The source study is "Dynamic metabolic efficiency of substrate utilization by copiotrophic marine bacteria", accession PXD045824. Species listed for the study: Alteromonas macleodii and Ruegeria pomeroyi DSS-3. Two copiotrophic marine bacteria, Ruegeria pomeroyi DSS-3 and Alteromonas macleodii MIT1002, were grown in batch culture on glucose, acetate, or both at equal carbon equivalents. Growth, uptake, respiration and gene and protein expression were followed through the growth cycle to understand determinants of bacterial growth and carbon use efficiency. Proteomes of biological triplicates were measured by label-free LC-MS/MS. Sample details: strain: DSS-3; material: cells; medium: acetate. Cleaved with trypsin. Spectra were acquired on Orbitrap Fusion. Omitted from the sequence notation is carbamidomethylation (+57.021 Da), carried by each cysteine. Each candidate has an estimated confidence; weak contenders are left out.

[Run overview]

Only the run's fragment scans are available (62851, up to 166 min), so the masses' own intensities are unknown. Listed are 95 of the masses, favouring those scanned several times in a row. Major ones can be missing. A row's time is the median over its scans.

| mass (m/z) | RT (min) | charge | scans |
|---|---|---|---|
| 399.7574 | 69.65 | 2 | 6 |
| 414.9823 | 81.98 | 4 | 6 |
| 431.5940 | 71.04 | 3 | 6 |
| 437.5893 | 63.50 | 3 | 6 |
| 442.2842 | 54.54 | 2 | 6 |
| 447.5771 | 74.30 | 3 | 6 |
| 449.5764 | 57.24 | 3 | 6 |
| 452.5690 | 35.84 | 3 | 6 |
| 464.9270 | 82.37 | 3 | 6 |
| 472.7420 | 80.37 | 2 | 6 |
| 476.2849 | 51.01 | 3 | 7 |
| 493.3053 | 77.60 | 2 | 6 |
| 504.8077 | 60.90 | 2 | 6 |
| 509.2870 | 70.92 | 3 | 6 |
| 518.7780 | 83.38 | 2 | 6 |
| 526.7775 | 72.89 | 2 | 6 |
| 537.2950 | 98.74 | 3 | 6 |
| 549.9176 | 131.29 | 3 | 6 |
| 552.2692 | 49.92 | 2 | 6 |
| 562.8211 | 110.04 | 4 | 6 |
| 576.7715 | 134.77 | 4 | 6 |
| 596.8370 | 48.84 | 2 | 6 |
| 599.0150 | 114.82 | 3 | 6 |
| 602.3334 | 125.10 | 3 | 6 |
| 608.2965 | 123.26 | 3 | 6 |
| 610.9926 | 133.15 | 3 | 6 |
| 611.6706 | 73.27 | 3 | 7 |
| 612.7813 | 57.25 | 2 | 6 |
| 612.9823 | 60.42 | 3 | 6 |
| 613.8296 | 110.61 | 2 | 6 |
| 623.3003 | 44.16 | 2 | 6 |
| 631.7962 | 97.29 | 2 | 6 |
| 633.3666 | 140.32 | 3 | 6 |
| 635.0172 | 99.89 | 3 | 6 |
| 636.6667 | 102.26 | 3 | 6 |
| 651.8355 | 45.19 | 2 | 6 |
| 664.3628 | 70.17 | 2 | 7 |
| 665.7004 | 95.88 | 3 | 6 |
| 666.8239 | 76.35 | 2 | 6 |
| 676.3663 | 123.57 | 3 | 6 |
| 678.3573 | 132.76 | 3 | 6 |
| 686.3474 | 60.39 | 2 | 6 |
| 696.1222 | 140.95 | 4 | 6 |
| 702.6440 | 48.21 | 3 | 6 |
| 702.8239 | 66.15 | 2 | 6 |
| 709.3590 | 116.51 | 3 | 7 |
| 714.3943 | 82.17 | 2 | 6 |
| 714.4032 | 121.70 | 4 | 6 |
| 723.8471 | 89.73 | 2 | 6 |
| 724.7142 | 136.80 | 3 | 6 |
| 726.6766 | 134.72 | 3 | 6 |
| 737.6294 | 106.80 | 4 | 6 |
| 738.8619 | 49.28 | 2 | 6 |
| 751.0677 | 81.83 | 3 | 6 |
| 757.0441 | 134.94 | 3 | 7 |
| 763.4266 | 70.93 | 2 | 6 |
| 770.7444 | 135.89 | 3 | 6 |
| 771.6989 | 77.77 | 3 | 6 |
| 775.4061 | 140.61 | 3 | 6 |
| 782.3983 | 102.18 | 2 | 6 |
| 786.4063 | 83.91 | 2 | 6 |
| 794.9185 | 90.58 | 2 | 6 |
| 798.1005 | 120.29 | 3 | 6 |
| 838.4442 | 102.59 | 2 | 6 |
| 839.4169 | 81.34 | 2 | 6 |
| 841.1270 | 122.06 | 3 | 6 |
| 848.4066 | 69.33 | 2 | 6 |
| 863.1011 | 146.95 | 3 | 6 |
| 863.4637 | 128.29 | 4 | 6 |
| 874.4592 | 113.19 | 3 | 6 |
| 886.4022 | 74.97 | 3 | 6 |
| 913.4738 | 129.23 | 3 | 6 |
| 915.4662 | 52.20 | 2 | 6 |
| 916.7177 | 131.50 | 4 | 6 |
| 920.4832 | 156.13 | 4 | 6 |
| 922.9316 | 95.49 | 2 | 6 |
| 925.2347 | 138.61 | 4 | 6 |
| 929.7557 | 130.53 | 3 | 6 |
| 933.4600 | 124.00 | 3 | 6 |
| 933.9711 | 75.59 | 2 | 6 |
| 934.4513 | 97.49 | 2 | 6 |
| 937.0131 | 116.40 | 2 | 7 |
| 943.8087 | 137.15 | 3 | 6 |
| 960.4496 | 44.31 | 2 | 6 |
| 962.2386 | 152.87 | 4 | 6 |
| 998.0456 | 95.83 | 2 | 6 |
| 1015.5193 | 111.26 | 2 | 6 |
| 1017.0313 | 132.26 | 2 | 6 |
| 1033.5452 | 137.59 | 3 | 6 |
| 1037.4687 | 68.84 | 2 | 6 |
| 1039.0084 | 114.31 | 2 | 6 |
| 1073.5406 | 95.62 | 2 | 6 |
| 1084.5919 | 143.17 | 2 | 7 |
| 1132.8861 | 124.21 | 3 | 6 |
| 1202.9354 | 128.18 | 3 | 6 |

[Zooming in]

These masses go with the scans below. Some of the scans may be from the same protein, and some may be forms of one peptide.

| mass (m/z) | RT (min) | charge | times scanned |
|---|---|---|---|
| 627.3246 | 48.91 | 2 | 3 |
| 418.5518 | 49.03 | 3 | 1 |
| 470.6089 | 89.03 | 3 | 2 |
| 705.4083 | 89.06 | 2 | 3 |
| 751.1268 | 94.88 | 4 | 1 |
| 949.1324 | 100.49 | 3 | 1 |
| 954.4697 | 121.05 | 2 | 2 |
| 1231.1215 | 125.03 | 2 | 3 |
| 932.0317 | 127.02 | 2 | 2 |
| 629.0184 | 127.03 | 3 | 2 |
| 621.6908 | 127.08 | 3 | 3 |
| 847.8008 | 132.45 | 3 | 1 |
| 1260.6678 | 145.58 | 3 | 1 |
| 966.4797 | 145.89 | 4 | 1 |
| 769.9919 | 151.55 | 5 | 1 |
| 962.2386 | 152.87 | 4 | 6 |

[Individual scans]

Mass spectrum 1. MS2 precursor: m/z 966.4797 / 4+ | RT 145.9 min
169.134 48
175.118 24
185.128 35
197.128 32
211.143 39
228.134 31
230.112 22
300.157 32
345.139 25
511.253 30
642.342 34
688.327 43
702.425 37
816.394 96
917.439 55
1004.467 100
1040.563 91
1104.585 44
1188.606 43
Likeliest peptide: ALDSAALAEQIAAVLTHPDAALQM(+15.99)AN(+0.98)AALSTGAPDATER
How sure: doubtful
Lower-ranked matches: ALDSAALAEQ(+0.98)IAAVLTHPDAALQM(+15.99)ANAALSTGAPDATER [doubtful]; ALDSAALAEQIAAVLTHPDAALQ(+0.98)M(+15.99)ANAALSTGAPDATER [doubtful]; ALDSAALAEQIAAVLTHPDAALQM(+15.99)ANAALSTGAPDATER as its M+1 isotope [doubtful]
Either deamidation, or the instrument picked a heavier isotope.
From: UDP-N-acetylglucosamine--N-acetylmuramyl-(pentapeptide) pyrophosphoryl-undecaprenol N-acetylglucosamine transferase (murG, Q5LU63), if the peptide is right
Assignments for the first candidate: y(10) = 1004.47, y(8) = 816.39, y(9) = 917.44, y(12) = 1188.61, y(6) = 688.33, b(2) = 185.13, b(7) = 642.34, b(3) = 300.16, b(6)-H2O = 511.25, int. DSAA = 345.14, y(1) = 175.12, y(4)-NH3²⁺ = 230.11

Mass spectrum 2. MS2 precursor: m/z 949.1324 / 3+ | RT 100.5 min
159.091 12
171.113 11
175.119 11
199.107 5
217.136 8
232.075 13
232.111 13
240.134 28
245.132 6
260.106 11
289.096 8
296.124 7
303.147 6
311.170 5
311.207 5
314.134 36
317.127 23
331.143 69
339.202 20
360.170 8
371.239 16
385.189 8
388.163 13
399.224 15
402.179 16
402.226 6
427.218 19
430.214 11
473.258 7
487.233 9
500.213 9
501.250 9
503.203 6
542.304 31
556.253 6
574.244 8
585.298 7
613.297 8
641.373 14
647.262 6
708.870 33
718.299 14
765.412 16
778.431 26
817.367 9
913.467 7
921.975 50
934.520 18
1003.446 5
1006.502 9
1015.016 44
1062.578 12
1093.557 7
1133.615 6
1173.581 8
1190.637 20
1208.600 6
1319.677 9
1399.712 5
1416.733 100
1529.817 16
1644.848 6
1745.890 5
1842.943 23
Likeliest peptide: VACVACGVWPTDLPEGAQGVHVGNPVR
How sure: confident
From: UDP-N-acetylglucosamine--N-acetylmuramyl-(pentapeptide) pyrophosphoryl-undecaprenol N-acetylglucosamine transferase (murG, Q5LU63)
Assignments: y(14) = 1416.73, b(3) = 331.14, y(18)²⁺ = 921.98, y(19)²⁺ = 1015.02, int. PTD = 314.13, y(14)²⁺ = 708.87, y(5) = 542.30, y(7) = 778.43, int. CGV = 317.13, y(18) = 1842.94, y(12) = 1190.64, int. PTDL = 427.22, y(9) = 934.52, y(15) = 1529.82, int. ACVA = 402.18, y(3) = 371.24, y(15)²⁺ = 765.41, b(7) = 718.30, y(6) = 641.37, int. AC = 232.08, int. VACG = 388.16, int. CV-CO = 232.11, imm(W) = 159.09, y(10) = 1062.58, b(2) = 171.11, y(1) = 175.12, int. CV = 260.11, b(4) = 430.21, int. WPTD = 500.21, b(5) = 501.25, y(19)-NH3²⁺ = 1006.50, b(8) = 817.37, y(13) = 1319.68, int. WPT = 385.19, int. ACG = 289.10, y(18)-NH3²⁺ = 913.47, int. PTD-H2O = 296.12, a(3) = 303.15, y(11) = 1133.62, int. CGVW = 503.20, y(16) = 1644.85, y(23)²⁺ = 1208.60, b(9) = 1003.45, y(17) = 1745.89, y(14)-NH3 = 1399.71, int. NPV = 311.17, int. PT = 199.11

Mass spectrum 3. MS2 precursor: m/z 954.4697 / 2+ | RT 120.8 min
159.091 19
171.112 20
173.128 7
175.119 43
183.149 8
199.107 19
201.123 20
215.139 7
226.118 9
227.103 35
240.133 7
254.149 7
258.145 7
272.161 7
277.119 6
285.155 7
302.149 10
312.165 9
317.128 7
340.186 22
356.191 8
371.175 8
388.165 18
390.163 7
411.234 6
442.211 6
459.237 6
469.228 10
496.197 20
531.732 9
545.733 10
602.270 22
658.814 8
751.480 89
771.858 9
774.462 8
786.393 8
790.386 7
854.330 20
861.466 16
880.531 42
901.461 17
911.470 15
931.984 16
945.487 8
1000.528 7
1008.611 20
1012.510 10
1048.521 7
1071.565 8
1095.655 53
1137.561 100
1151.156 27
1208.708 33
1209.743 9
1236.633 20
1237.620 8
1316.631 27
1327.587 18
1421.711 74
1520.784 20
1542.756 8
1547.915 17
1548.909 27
Likeliest peptide: GMGAAVGQVPEYIEMVTR
How sure: fairly confident
From: dihydrouracil dehydrogenase (NAD(+)) (SPO1777, Q5LSJ1)
Assignments: y(9) = 1137.56, y(12) = 1421.71, y(1) = 175.12, y(10) = 1236.63, y(13) = 1520.78, b(5) = 388.17, y(7) = 911.47, b(6)-H2O = 469.23, int. AVGQ = 356.19, int. VGQ = 285.16, b(4) = 317.13

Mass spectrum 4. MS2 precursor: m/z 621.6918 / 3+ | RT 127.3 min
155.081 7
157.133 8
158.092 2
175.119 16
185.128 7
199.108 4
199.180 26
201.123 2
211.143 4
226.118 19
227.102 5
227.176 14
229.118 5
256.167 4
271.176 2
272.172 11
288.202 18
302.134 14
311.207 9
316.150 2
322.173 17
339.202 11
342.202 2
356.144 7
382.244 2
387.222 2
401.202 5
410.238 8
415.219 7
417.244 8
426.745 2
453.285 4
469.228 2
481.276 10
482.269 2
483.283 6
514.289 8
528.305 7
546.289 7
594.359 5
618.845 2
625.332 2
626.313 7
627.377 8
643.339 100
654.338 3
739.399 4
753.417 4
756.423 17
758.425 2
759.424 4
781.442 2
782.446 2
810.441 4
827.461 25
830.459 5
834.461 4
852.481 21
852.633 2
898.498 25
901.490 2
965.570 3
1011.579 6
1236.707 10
Likeliest peptide: ILSDVVPGAIAALPEELR
How sure: confident
From: UDP-N-acetylglucosamine--N-acetylmuramyl-(pentapeptide) pyrophosphoryl-undecaprenol N-acetylglucosamine transferase (murG, Q5LU63)
Assignments: y(5) = 643.34, a(2) = 199.18, y(8) = 898.50, y(7) = 827.46, b(9) = 852.48, int. PGA = 226.12, y(2) = 288.20, y(6) = 756.42, y(5)²⁺ = 322.17, y(1) = 175.12, int. SDV = 302.13, b(2) = 227.18, int. PGAI = 339.20, int. PGAIAA = 481.28, y(12) = 1236.71, int. AI-CO = 157.13, int. PGAIA = 410.24, b(6) = 627.38, y(3) = 417.24, int. AI = 185.13, y(4) = 546.29, int. PG = 155.08, int. LSDV = 415.22, b(5) = 528.31, y(5)-NH3 = 626.31, int. PEE = 356.14, y(9) = 1011.58, int. SDVV = 401.20, int. PE = 227.10, int. PE-CO = 199.11, y(6)-NH3 = 739.40, b(9)-H2O = 834.46, y(7)-NH3 = 810.44, int. AIA = 256.17, int. LP = 211.14, b(10) = 965.57, y(2)-NH3 = 271.18, y(1)-NH3 = 158.09, int. LPEE = 469.23, int. LS = 201.12, y(12)²⁺ = 618.85, y(5)-H2O = 625.33, b(8) = 781.44, int. LSD = 316.15

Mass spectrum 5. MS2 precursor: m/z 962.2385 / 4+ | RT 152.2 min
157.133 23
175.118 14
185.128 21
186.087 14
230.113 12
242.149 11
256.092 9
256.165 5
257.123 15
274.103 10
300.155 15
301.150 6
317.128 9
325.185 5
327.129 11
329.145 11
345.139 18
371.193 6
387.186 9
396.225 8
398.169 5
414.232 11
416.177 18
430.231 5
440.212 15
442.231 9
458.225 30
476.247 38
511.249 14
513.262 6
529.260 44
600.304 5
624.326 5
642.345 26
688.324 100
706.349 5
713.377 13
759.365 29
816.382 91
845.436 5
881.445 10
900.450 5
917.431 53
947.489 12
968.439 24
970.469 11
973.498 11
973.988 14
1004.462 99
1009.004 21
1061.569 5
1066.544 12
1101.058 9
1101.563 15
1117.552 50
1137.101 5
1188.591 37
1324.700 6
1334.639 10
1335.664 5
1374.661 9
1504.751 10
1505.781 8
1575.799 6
Likeliest peptide: ALDSAALAEQIAAVLTHPDAALQMANAALSTGAPDATER
How sure: fairly confident
From: UDP-N-acetylglucosamine--N-acetylmuramyl-(pentapeptide) pyrophosphoryl-undecaprenol N-acetylglucosamine transferase (murG, Q5LU63)
Assignments: y(6) = 688.32, y(10) = 1004.46, y(8) = 816.38, y(9) = 917.43, y(11) = 1117.55, b(6) = 529.26, y(4) = 476.25, y(12) = 1188.59, b(5) = 458.23, y(7) = 759.37, b(7) = 642.35, a(2) = 157.13, b(2) = 185.13, int. DSAA = 345.14, int. ANA = 257.12, b(5)-H2O = 440.21, b(3) = 300.16, int. AN = 186.09, b(6)-H2O = 511.25, y(1) = 175.12, b(8) = 713.38, y(4)-NH3²⁺ = 230.11, b(11)-NH3 = 1066.54, int. AEQ = 329.15, int. QI = 242.15, int. DSA = 274.10, int. LAEQ = 442.23, b(4) = 387.19, int. MAN = 317.13, int. DSA-H2O = 256.09, b(14) = 1324.70, int. EQI = 371.19, int. AAL = 256.17, a(5) = 430.23

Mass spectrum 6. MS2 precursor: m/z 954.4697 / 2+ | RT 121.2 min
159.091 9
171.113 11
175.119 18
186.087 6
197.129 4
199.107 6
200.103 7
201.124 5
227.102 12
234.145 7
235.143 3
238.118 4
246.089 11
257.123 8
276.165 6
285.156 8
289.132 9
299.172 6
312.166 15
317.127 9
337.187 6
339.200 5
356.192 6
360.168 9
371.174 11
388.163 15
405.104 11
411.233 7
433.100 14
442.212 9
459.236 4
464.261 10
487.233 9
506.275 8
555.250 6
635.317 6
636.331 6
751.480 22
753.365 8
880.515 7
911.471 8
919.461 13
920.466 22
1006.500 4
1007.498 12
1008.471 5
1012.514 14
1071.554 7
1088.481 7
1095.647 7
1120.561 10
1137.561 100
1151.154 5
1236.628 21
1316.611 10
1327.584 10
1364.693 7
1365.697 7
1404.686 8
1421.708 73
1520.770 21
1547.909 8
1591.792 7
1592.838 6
The same precursor as scan 3 and at about the same time. Shared peaks include that scan's b(4), b(5), y(1), y(7), y(9), y(10), y(12) and y(13).
Likeliest peptide: GMGAAVGQVPEYIEMVTR
How sure: confident
From: dihydrouracil dehydrogenase (NAD(+)) (SPO1777, Q5LSJ1)
Assignments: y(9) = 1137.56, y(12) = 1421.71, y(10) = 1236.63, y(13) = 1520.77, y(1) = 175.12, b(5) = 388.16, int. PE = 227.10, int. AV = 171.11, b(3) = 246.09, a(4) = 289.13, b(4) = 317.13, b(6) = 487.23, a(5) = 360.17, y(7) = 911.47, y(4) = 506.28, int. VGQ = 285.16, b(9)-H2O = 753.37, y(12)-NH3 = 1404.69, y(11) 13C = 1365.70, int. GAA = 200.10, y(11) = 1364.69, y(2) = 276.17, int. AVGQ = 356.19, int. PE-CO = 199.11, int. GQ = 186.09, y(5) = 635.32, int. GAAV = 299.17, int. VT = 201.12, a(6) = 459.24, int. VP = 197.13

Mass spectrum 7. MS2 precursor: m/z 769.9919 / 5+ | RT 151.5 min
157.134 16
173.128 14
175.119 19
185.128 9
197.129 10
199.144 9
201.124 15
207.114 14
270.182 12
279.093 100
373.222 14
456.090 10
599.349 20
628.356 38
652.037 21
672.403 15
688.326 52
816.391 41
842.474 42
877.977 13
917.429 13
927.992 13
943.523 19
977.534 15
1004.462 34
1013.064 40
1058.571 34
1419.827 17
Same neutral mass as scan 5, at another charge. The peaks in common include that scan's b(2), y(1), y(6), y(8), y(9) and y(10).
Likeliest peptide: ALDSAALAEQIAAVLTHPDAALQMANAALSTGAPDATER
How sure: tentative
From: UDP-N-acetylglucosamine--N-acetylmuramyl-(pentapeptide) pyrophosphoryl-undecaprenol N-acetylglucosamine transferase (murG, Q5LU63), if the peptide is right
Assignments: y(6) = 688.33, y(8) = 816.39, y(10) = 1004.46, y(1) = 175.12, a(2) = 157.13, y(9) = 917.43, b(18)-H2O²⁺ = 877.98, b(2) = 185.13

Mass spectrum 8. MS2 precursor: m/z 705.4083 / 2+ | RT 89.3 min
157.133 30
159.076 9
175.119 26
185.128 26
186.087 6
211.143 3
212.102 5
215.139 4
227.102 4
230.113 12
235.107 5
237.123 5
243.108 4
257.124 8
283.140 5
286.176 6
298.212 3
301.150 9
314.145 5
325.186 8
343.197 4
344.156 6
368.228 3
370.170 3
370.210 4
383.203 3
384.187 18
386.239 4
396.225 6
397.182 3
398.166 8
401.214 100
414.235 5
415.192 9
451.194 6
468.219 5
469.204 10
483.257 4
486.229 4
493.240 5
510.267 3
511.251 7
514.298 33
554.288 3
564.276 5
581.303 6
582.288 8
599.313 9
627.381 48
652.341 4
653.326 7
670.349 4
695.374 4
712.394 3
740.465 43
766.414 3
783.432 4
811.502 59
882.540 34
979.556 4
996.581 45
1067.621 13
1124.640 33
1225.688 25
Likeliest peptide: ALTGANAAILIPER
How sure: confident
From: UDP-N-acetylglucosamine--N-acetylmuramyl-(pentapeptide) pyrophosphoryl-undecaprenol N-acetylglucosamine transferase (murG, Q5LU63)
Assignments: y(3) = 401.21, y(7) = 811.50, y(5) = 627.38, y(9) = 996.58, y(6) = 740.47, y(8) = 882.54, y(11) = 1124.64, y(4) = 514.30, a(2) = 157.13, b(2) = 185.13, y(1) = 175.12, y(12) = 1225.69, y(3)-NH3 = 384.19, y(10) = 1067.62, int. TGA = 230.11, int. TG = 159.08, b(7) = 599.31, b(7)-NH3 = 582.29, b(4)-H2O = 325.19, int. ANA = 257.12, b(8)-NH3 = 653.33, b(6)-NH3 = 511.25, int. TGAN = 344.16, b(3) = 286.18, b(7)-H2O = 581.30, int. AN = 186.09, b(5)-H2O = 396.23, int. GANA = 314.15, int. TGA-H2O = 212.10, b(5) = 414.24, b(8) = 670.35, int. PE = 227.10, a(5) = 386.24, b(4) = 343.20, int. NAAI = 370.21, b(9) = 783.43, b(8)-H2O = 652.34, int. GAN = 243.11, y(9)-NH3 = 979.56, int. LT = 215.14, int. IP = 211.14, b(9)-NH3 = 766.41, b(6)-H2O = 510.27, int. AIL = 298.21, y(3)-H2O = 383.20

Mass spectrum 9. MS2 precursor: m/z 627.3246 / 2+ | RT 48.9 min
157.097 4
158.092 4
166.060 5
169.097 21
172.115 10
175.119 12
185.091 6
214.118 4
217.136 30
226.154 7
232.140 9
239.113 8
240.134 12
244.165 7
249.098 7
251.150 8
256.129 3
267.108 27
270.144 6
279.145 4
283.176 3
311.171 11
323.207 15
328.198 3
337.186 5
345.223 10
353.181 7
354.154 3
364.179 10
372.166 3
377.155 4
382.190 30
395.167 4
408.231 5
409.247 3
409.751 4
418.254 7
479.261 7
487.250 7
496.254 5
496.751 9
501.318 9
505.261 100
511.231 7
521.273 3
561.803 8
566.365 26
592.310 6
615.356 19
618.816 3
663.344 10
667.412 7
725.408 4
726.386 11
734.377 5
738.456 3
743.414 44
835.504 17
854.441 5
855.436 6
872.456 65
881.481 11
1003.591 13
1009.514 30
Likeliest peptide: MIHEQNGVLGR
How sure: confident
From: UDP-N-acetylglucosamine--N-acetylmuramyl-(pentapeptide) pyrophosphoryl-undecaprenol N-acetylglucosamine transferase (murG, Q5LU63)
Assignments: y(9)²⁺ = 505.26, y(8) = 872.46, y(7) = 743.41, a(2) = 217.14, y(9) = 1009.51, b(3) = 382.19, int. HE = 267.11, y(6) = 615.36, y(1) = 175.12, y(7)-NH3 = 726.39, y(3) = 345.22, b(3)-H2O = 364.18, y(5) = 501.32, y(9)-NH3²⁺ = 496.75, y(2) = 232.14, int. HE-CO = 239.11, y(10)²⁺ = 561.80, int. IH = 251.15, int. HE-H2O = 249.10, b(4) = 511.23, y(8)-NH3 = 855.44, y(8)-H2O = 854.44, y(9)-H2O²⁺ = 496.25, int. HEQ-H2O = 377.16, int. GV = 157.10, y(1)-NH3 = 158.09, int. HEQ = 395.17, y(3)-NH3 = 328.20, parent-NH3²⁺ = 618.82

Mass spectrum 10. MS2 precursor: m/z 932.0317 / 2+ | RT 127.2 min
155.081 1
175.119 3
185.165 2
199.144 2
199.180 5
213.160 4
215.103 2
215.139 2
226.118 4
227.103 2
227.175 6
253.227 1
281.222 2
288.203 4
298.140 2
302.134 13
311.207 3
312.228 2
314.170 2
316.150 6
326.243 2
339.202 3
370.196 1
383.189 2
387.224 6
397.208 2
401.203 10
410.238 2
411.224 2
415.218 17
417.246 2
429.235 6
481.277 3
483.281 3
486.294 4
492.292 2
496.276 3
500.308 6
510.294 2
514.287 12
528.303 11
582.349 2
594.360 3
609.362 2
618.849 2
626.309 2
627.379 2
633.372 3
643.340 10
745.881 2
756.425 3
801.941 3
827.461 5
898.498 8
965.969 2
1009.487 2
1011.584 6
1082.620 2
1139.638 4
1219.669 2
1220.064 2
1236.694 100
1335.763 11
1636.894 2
The same neutral mass as scan 4, at another charge and at about the same time. Recurring here: scan 4's y(3), y(5), y(6), y(7), y(8), y(9), y(12) and y(12)²⁺.
Likeliest peptide: ILSDVVPGAIAALPEELR
How sure: confident
From: UDP-N-acetylglucosamine--N-acetylmuramyl-(pentapeptide) pyrophosphoryl-undecaprenol N-acetylglucosamine transferase (murG, Q5LU63)
Assignments: y(12) = 1236.69, int. LSDV = 415.22, int. SDV = 302.13, y(13) = 1335.76, b(5) = 528.30, y(5) = 643.34, int. SDVV = 401.20, y(8) = 898.50, a(5) = 500.31, b(4) = 429.24, int. LSD = 316.15, y(9) = 1011.58, b(2) = 227.18, a(2) = 199.18, y(7) = 827.46, y(11) = 1139.64, y(2) = 288.20, int. PGA = 226.12, int. PGAI = 339.20, y(1) = 175.12, y(6) = 756.43, int. PGAIAA = 481.28, b(5)-H2O = 510.29, y(12)²⁺ = 618.85, int. DVV = 314.17, y(16) = 1636.89, b(4)-H2O = 411.22, int. PGAIA = 410.24, int. DV = 215.10, int. LSD-H2O = 298.14, y(10) = 1082.62, y(3) = 417.25, b(6)-H2O = 609.36, int. VV = 199.14, int. PE = 227.10, y(12)-NH3 = 1219.67, y(5)-NH3 = 626.31, int. PG = 155.08

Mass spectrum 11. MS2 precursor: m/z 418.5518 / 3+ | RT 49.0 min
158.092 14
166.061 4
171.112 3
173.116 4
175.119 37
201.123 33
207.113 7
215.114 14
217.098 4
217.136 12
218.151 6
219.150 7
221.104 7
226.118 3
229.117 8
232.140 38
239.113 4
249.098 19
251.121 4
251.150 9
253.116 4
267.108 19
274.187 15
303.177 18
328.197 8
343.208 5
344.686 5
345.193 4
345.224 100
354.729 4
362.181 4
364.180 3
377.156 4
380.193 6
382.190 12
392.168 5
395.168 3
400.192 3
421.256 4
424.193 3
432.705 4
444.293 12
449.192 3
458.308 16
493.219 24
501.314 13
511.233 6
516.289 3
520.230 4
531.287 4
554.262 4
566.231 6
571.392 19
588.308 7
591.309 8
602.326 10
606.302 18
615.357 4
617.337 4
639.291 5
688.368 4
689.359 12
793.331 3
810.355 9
The same neutral mass as scan 9, at another charge and at about the same time. Shared peaks include that scan's b(3), b(4), y(1), y(2), y(3), y(5) and y(6).
Likeliest peptide: MIHEQNGVLGR
How sure: confident
From: UDP-N-acetylglucosamine--N-acetylmuramyl-(pentapeptide) pyrophosphoryl-undecaprenol N-acetylglucosamine transferase (murG, Q5LU63)
Assignments: y(3) = 345.22, y(2) = 232.14, y(1) = 175.12, b(4)-H2O = 493.22, int. HE-H2O = 249.10, int. HE = 267.11, y(2)-NH3 = 215.11, y(1)-NH3 = 158.09, y(5) = 501.31, a(2) = 217.14, b(3) = 382.19, y(4) = 444.29, b(7) = 810.36, int. IH = 251.15, y(3)-NH3 = 328.20, int. IHE = 380.19, b(4) = 511.23, b(5) = 639.29, int. HE-CO = 239.11, int. IHE-H2O = 362.18, y(3)²⁺ = 173.12, y(6) = 615.36, int. HEQ-H2O = 377.16, b(7)-NH3 = 793.33, int. HEQ = 395.17, b(3)-H2O = 364.18, int. LG = 171.11

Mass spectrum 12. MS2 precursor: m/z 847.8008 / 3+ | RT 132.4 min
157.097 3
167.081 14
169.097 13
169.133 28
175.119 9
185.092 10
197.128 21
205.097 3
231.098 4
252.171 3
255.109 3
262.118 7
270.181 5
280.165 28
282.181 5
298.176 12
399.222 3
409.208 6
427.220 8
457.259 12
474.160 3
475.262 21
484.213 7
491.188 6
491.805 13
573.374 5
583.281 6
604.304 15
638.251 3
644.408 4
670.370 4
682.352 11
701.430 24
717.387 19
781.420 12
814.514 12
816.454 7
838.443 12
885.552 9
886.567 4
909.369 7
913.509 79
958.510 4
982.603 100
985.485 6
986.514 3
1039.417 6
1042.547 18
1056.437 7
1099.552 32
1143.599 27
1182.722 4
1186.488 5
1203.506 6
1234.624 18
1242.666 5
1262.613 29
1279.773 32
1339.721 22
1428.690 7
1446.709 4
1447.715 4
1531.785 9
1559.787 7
Likeliest peptide: DRPDVVVGFGGYPSIPALGAATLLR
How sure: confident
From: UDP-N-acetylglucosamine--N-acetylmuramyl-(pentapeptide) pyrophosphoryl-undecaprenol N-acetylglucosamine transferase (murG, Q5LU63)
Assignments: y(10) = 982.60, y(13) = 1279.77, b(11) = 1099.55, b(12) = 1262.61, int. PSI-H2O = 280.17, y(7) = 701.43, a(12) = 1234.62, int. PS-H2O = 167.08, int. PA = 169.10, y(10)²⁺ = 491.81, b(7) = 781.42, b(8) = 838.44, int. PSI = 298.18, y(8) = 814.51, b(6) = 682.35, int. PS = 185.09, a(15) = 1531.79, y(9) = 885.55, y(1) = 175.12, b(4) = 484.21, int. GFG = 262.12, b(15) = 1559.79, b(14)-H2O = 1428.69, b(5) = 583.28, int. IPA = 282.18, y(5) = 573.37, y(6) = 644.41, y(12) = 1182.72, b(14) 13C = 1447.72, b(14) = 1446.71, int. GF = 205.10, int. VG = 157.10, b(2)-NH3 = 255.11

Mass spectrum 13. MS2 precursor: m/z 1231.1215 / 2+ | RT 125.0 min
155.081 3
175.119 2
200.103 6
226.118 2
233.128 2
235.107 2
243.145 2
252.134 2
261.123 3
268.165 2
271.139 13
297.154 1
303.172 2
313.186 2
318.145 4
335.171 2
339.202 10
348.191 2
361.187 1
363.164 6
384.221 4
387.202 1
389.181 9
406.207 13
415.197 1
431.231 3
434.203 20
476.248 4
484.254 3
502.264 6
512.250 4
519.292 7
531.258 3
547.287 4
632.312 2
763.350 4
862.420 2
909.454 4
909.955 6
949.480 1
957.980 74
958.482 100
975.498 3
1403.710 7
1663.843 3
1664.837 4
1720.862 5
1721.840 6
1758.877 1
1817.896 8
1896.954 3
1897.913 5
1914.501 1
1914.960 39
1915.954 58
Likeliest peptide: AGAAYIPPGPYPMSILVMGGSQGAR
How sure: confident
From: UDP-N-acetylglucosamine--N-acetylmuramyl-(pentapeptide) pyrophosphoryl-undecaprenol N-acetylglucosamine transferase (murG, Q5LU63)
Assignments: y(10)-NH3 = 958.48, y(19)²⁺ = 957.98, y(19) 13C = 1915.95, y(19) = 1914.96, b(5) = 434.20, a(5) = 406.21, b(4) = 271.14, y(18) = 1817.90, a(6) = 519.29, y(14) = 1403.71, int. GAAY = 363.16, y(18)²⁺ 13C = 909.96, b(3) = 200.10, y(17) = 1720.86, y(19)-NH3 = 1897.91, b(6) = 547.29, y(18)²⁺ = 909.45, int. GPY = 318.15, y(8) = 763.35, int. PPGPY = 512.25, y(19)-H2O = 1896.95, y(4) = 431.23, int. PG = 155.08, int. PY = 261.12, y(10) = 975.50, a(4) = 243.15, y(7) = 632.31, int. AYI = 348.19, y(9) = 862.42, int. AY = 235.11, int. PY-CO = 233.13, y(1) = 175.12, int. PPG = 252.13, int. PGPY = 415.20

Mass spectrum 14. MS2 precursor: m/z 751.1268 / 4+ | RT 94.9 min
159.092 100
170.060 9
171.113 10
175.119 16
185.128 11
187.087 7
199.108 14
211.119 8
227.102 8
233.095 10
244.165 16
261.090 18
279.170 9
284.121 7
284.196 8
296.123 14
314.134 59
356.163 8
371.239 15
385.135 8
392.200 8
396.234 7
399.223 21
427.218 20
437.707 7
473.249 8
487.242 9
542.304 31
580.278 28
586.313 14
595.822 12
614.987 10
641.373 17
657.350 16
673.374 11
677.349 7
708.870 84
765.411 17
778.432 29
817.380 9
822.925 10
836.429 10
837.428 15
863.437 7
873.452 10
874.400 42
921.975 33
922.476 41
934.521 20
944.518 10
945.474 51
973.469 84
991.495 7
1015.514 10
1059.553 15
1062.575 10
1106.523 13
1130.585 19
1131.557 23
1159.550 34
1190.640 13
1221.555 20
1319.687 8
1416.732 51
Compared with scan 2, the neutral mass is about 156.10 Da heavier. The peaks in common include scan 2's y(9), y(10), y(12), y(13), y(14), y(14)²⁺, y(15)²⁺ and y(18)²⁺. Moved by the same mass: scan 2's b(3) to 487.24 (b(4) here), b(4) to 586.31 (b(5) here), b(5) to 657.35 (b(6) here), b(7) to 874.40 (b(8) here), b(8) to 973.47 (b(9) here).
Likeliest peptide: RVACVACGVWPTDLPEGAQGVHVGNPVR
How sure: confident
From: UDP-N-acetylglucosamine--N-acetylmuramyl-(pentapeptide) pyrophosphoryl-undecaprenol N-acetylglucosamine transferase (murG, Q5LU63)
Assignments: imm(W) = 159.09, y(14)²⁺ = 708.87, b(9) = 973.47, int. PTD = 314.13, a(9) = 945.47, y(14) = 1416.73, b(8) = 874.40, y(18)²⁺ 13C = 922.48, b(10) = 1159.55, y(18)²⁺ = 921.98, y(5) = 542.30, y(7) = 778.43, b(10)²⁺ = 580.28, a(10) = 1131.56, y(9) = 934.52, int. PTDL = 427.22, y(6) = 641.37, y(15)²⁺ = 765.41, y(1) = 175.12, b(6) = 657.35, y(3) = 371.24, int. PTD-H2O = 296.12, int. PT = 199.11, b(5) = 586.31, y(12) = 1190.64, y(12)²⁺ = 595.82, y(10) = 1062.58, y(17)²⁺ = 873.45, y(18)³⁺ = 614.99, y(16)²⁺ = 822.93, int. VA = 171.11, b(7) = 817.38, b(4) = 487.24, y(13) = 1319.69, int. PE = 227.10, int. PEG = 284.12, b(8)²⁺ = 437.71

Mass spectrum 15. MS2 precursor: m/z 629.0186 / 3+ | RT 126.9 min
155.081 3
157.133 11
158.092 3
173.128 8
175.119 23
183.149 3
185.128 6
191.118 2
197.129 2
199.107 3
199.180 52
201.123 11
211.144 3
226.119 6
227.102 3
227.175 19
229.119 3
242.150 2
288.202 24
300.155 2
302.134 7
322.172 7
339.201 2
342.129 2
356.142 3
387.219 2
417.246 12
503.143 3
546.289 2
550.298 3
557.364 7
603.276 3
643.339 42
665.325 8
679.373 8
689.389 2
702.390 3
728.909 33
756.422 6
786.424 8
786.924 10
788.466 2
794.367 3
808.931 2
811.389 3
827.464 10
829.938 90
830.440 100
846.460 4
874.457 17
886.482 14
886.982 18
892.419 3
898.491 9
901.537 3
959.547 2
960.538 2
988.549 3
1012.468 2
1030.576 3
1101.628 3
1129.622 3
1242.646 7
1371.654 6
Likeliest peptide: no confident match

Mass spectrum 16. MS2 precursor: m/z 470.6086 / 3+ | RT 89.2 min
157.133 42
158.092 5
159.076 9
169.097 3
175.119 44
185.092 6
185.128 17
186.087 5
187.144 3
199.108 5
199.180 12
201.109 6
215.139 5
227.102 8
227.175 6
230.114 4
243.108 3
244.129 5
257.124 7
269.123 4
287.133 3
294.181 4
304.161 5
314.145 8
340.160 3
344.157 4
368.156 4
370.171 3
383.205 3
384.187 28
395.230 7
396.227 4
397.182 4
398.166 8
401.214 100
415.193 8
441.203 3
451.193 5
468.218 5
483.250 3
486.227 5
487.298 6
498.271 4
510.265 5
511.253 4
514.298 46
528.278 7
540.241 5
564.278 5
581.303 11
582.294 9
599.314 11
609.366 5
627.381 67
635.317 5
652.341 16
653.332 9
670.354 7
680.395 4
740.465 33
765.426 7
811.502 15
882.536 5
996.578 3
The same neutral mass as scan 8, at another charge and at about the same time. Recurring here: scan 8's y(1), y(3), y(4), y(5), y(6), y(7), y(8) and y(9).
Likeliest peptide: ALTGANAAILIPER
How sure: confident
From: UDP-N-acetylglucosamine--N-acetylmuramyl-(pentapeptide) pyrophosphoryl-undecaprenol N-acetylglucosamine transferase (murG, Q5LU63)
Assignments: y(3) = 401.21, y(5) = 627.38, y(4) = 514.30, y(1) = 175.12, a(2) = 157.13, y(6) = 740.47, y(3)-NH3 = 384.19, b(2) = 185.13, b(8)-H2O = 652.34, y(7) = 811.50, int. IL-CO = 199.18, b(7)-H2O = 581.30, b(7) = 599.31, int. TG = 159.08, int. PE = 227.10, int. GANA = 314.15, int. ANA = 257.12, b(8) = 670.35, b(9)-H2O = 765.43, b(6) = 528.28, y(3)²⁺ = 201.11, int. IL = 227.18, int. LT = 215.14, y(2) = 304.16, b(6)-H2O = 510.27, int. AN = 186.09, y(1)-NH3 = 158.09, y(8) = 882.54, y(5)-H2O = 609.37, int. PE-CO = 199.11, b(6)-NH3 = 511.25, int. TGAN = 344.16, int. TGA = 230.11, b(5)-H2O = 396.23, int. GAN = 243.11, y(2)-NH3 = 287.13, y(9) = 996.58, y(3)-H2O = 383.21, int. LT-CO = 187.14

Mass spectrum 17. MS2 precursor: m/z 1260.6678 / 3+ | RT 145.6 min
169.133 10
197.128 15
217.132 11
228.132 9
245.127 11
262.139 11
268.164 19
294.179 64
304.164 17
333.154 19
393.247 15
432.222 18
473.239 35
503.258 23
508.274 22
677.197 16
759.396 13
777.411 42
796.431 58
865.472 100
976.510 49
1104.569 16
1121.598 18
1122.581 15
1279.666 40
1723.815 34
Likeliest peptide: no reliable match

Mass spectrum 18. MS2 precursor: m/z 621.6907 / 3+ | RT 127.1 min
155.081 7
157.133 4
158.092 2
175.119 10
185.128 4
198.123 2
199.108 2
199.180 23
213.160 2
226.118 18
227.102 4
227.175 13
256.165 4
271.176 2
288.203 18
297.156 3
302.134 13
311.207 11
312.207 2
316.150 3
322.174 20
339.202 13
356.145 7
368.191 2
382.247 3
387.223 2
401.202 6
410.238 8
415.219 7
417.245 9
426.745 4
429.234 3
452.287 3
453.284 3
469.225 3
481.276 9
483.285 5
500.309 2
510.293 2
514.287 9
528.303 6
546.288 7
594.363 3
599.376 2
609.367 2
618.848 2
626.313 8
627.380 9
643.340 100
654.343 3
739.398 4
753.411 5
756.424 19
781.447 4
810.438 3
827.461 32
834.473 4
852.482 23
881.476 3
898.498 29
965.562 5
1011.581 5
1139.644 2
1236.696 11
Same neutral mass as scan 10, in a different charge state and at about the same time. The peaks in common include scan 10's y(5), y(6), y(7), y(8), y(9), y(11), y(12) and y(12)²⁺.
Likeliest peptide: ILSDVVPGAIAALPEELR
How sure: confident
From: UDP-N-acetylglucosamine--N-acetylmuramyl-(pentapeptide) pyrophosphoryl-undecaprenol N-acetylglucosamine transferase (murG, Q5LU63)
Assignments: y(5) = 643.34, y(7) = 827.46, y(8) = 898.50, a(2) = 199.18, b(9) = 852.48, y(5)²⁺ = 322.17, y(6) = 756.42, int. PGA = 226.12, y(2) = 288.20, b(2) = 227.18, int. SDV = 302.13, int. PGAI = 339.20, y(12) = 1236.70, y(1) = 175.12, int. PGAIAA = 481.28, y(3) = 417.25, int. PGAIA = 410.24, y(5)-NH3 = 626.31, int. LSDV = 415.22, int. PEE = 356.15, int. PG = 155.08, y(4) = 546.29, b(5) = 528.30, int. SDVV = 401.20, b(10) = 965.56, y(9) = 1011.58, int. PE = 227.10, b(8) = 781.45, int. AIA = 256.17, y(6)-NH3 = 739.40, int. AI = 185.13, int. AI-CO = 157.13, b(9)-H2O = 834.47, int. LSD = 316.15, b(4) = 429.23, y(7)-NH3 = 810.44, y(8)-NH3 = 881.48, int. PE-CO = 199.11, y(11) = 1139.64, y(12)²⁺ = 618.85, b(5)-H2O = 510.29, a(5) = 500.31, y(1)-NH3 = 158.09, y(2)-NH3 = 271.18

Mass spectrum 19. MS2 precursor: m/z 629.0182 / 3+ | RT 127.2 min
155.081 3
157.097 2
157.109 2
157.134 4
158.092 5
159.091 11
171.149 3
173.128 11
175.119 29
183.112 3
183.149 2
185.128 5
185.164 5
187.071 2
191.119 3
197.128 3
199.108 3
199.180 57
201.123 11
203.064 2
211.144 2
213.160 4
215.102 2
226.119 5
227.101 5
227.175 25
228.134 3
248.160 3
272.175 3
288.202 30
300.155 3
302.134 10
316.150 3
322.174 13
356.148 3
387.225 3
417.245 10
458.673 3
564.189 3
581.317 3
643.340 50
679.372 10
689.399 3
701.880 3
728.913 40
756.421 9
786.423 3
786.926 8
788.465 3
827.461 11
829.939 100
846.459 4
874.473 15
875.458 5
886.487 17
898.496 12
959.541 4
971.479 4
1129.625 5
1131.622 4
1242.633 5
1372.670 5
Likeliest peptide: no peptide assigned

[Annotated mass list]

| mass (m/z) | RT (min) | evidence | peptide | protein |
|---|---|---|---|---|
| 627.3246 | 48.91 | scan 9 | MIHEQNGVLGR | murG |
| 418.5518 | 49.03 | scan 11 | MIHEQNGVLGR | murG |
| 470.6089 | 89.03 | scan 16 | ALTGANAAILIPER | murG |
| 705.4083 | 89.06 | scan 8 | ALTGANAAILIPER | murG |
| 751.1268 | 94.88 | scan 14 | RVACVACGVWPTDLPEGAQGVHVGNPVR | murG |
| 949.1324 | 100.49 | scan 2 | VACVACGVWPTDLPEGAQGVHVGNPVR | murG |
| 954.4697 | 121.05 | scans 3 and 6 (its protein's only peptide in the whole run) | GMGAAVGQVPEYIEMVTR | dihydrouracil dehydrogenase (NAD(+)) (Q5LSJ1) (rests on one peptide) |
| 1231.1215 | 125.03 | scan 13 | AGAAYIPPGPYPMSILVMGGSQGAR | murG |
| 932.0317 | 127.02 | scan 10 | ILSDVVPGAIAALPEELR | murG |
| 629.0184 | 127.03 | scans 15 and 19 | unassigned | - |
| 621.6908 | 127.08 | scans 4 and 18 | ILSDVVPGAIAALPEELR | murG |
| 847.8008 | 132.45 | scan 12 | DRPDVVVGFGGYPSIPALGAATLLR | murG |
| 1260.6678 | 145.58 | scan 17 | unassigned | - |
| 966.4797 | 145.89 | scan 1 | ALDSAALAEQIAAVLTHPDAALQM(+15.99)AN(+0.98)AALSTGAPDATER (only a guess) | murG, if the peptide is right |
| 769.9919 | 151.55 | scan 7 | ALDSAALAEQIAAVLTHPDAALQMANAALSTGAPDATER (uncertain) | murG, if the peptide is right |
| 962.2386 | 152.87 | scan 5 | ALDSAALAEQIAAVLTHPDAALQMANAALSTGAPDATER | murG |

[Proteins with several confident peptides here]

- Scans 2, 4, 5, 8, 9, 10, 11, 12, 13, 14, 16 and 18: 8 peptides of UDP-N-acetylglucosamine--N-acetylmuramyl-(pentapeptide) pyrophosphoryl-undecaprenol N-acetylglucosamine transferase (murG, Q5LU63). These scans cover residues 92-116, 120-130, 138-165, 172-214 and 299-351 of its 365 residues. Scans 1 and 7 may belong here too.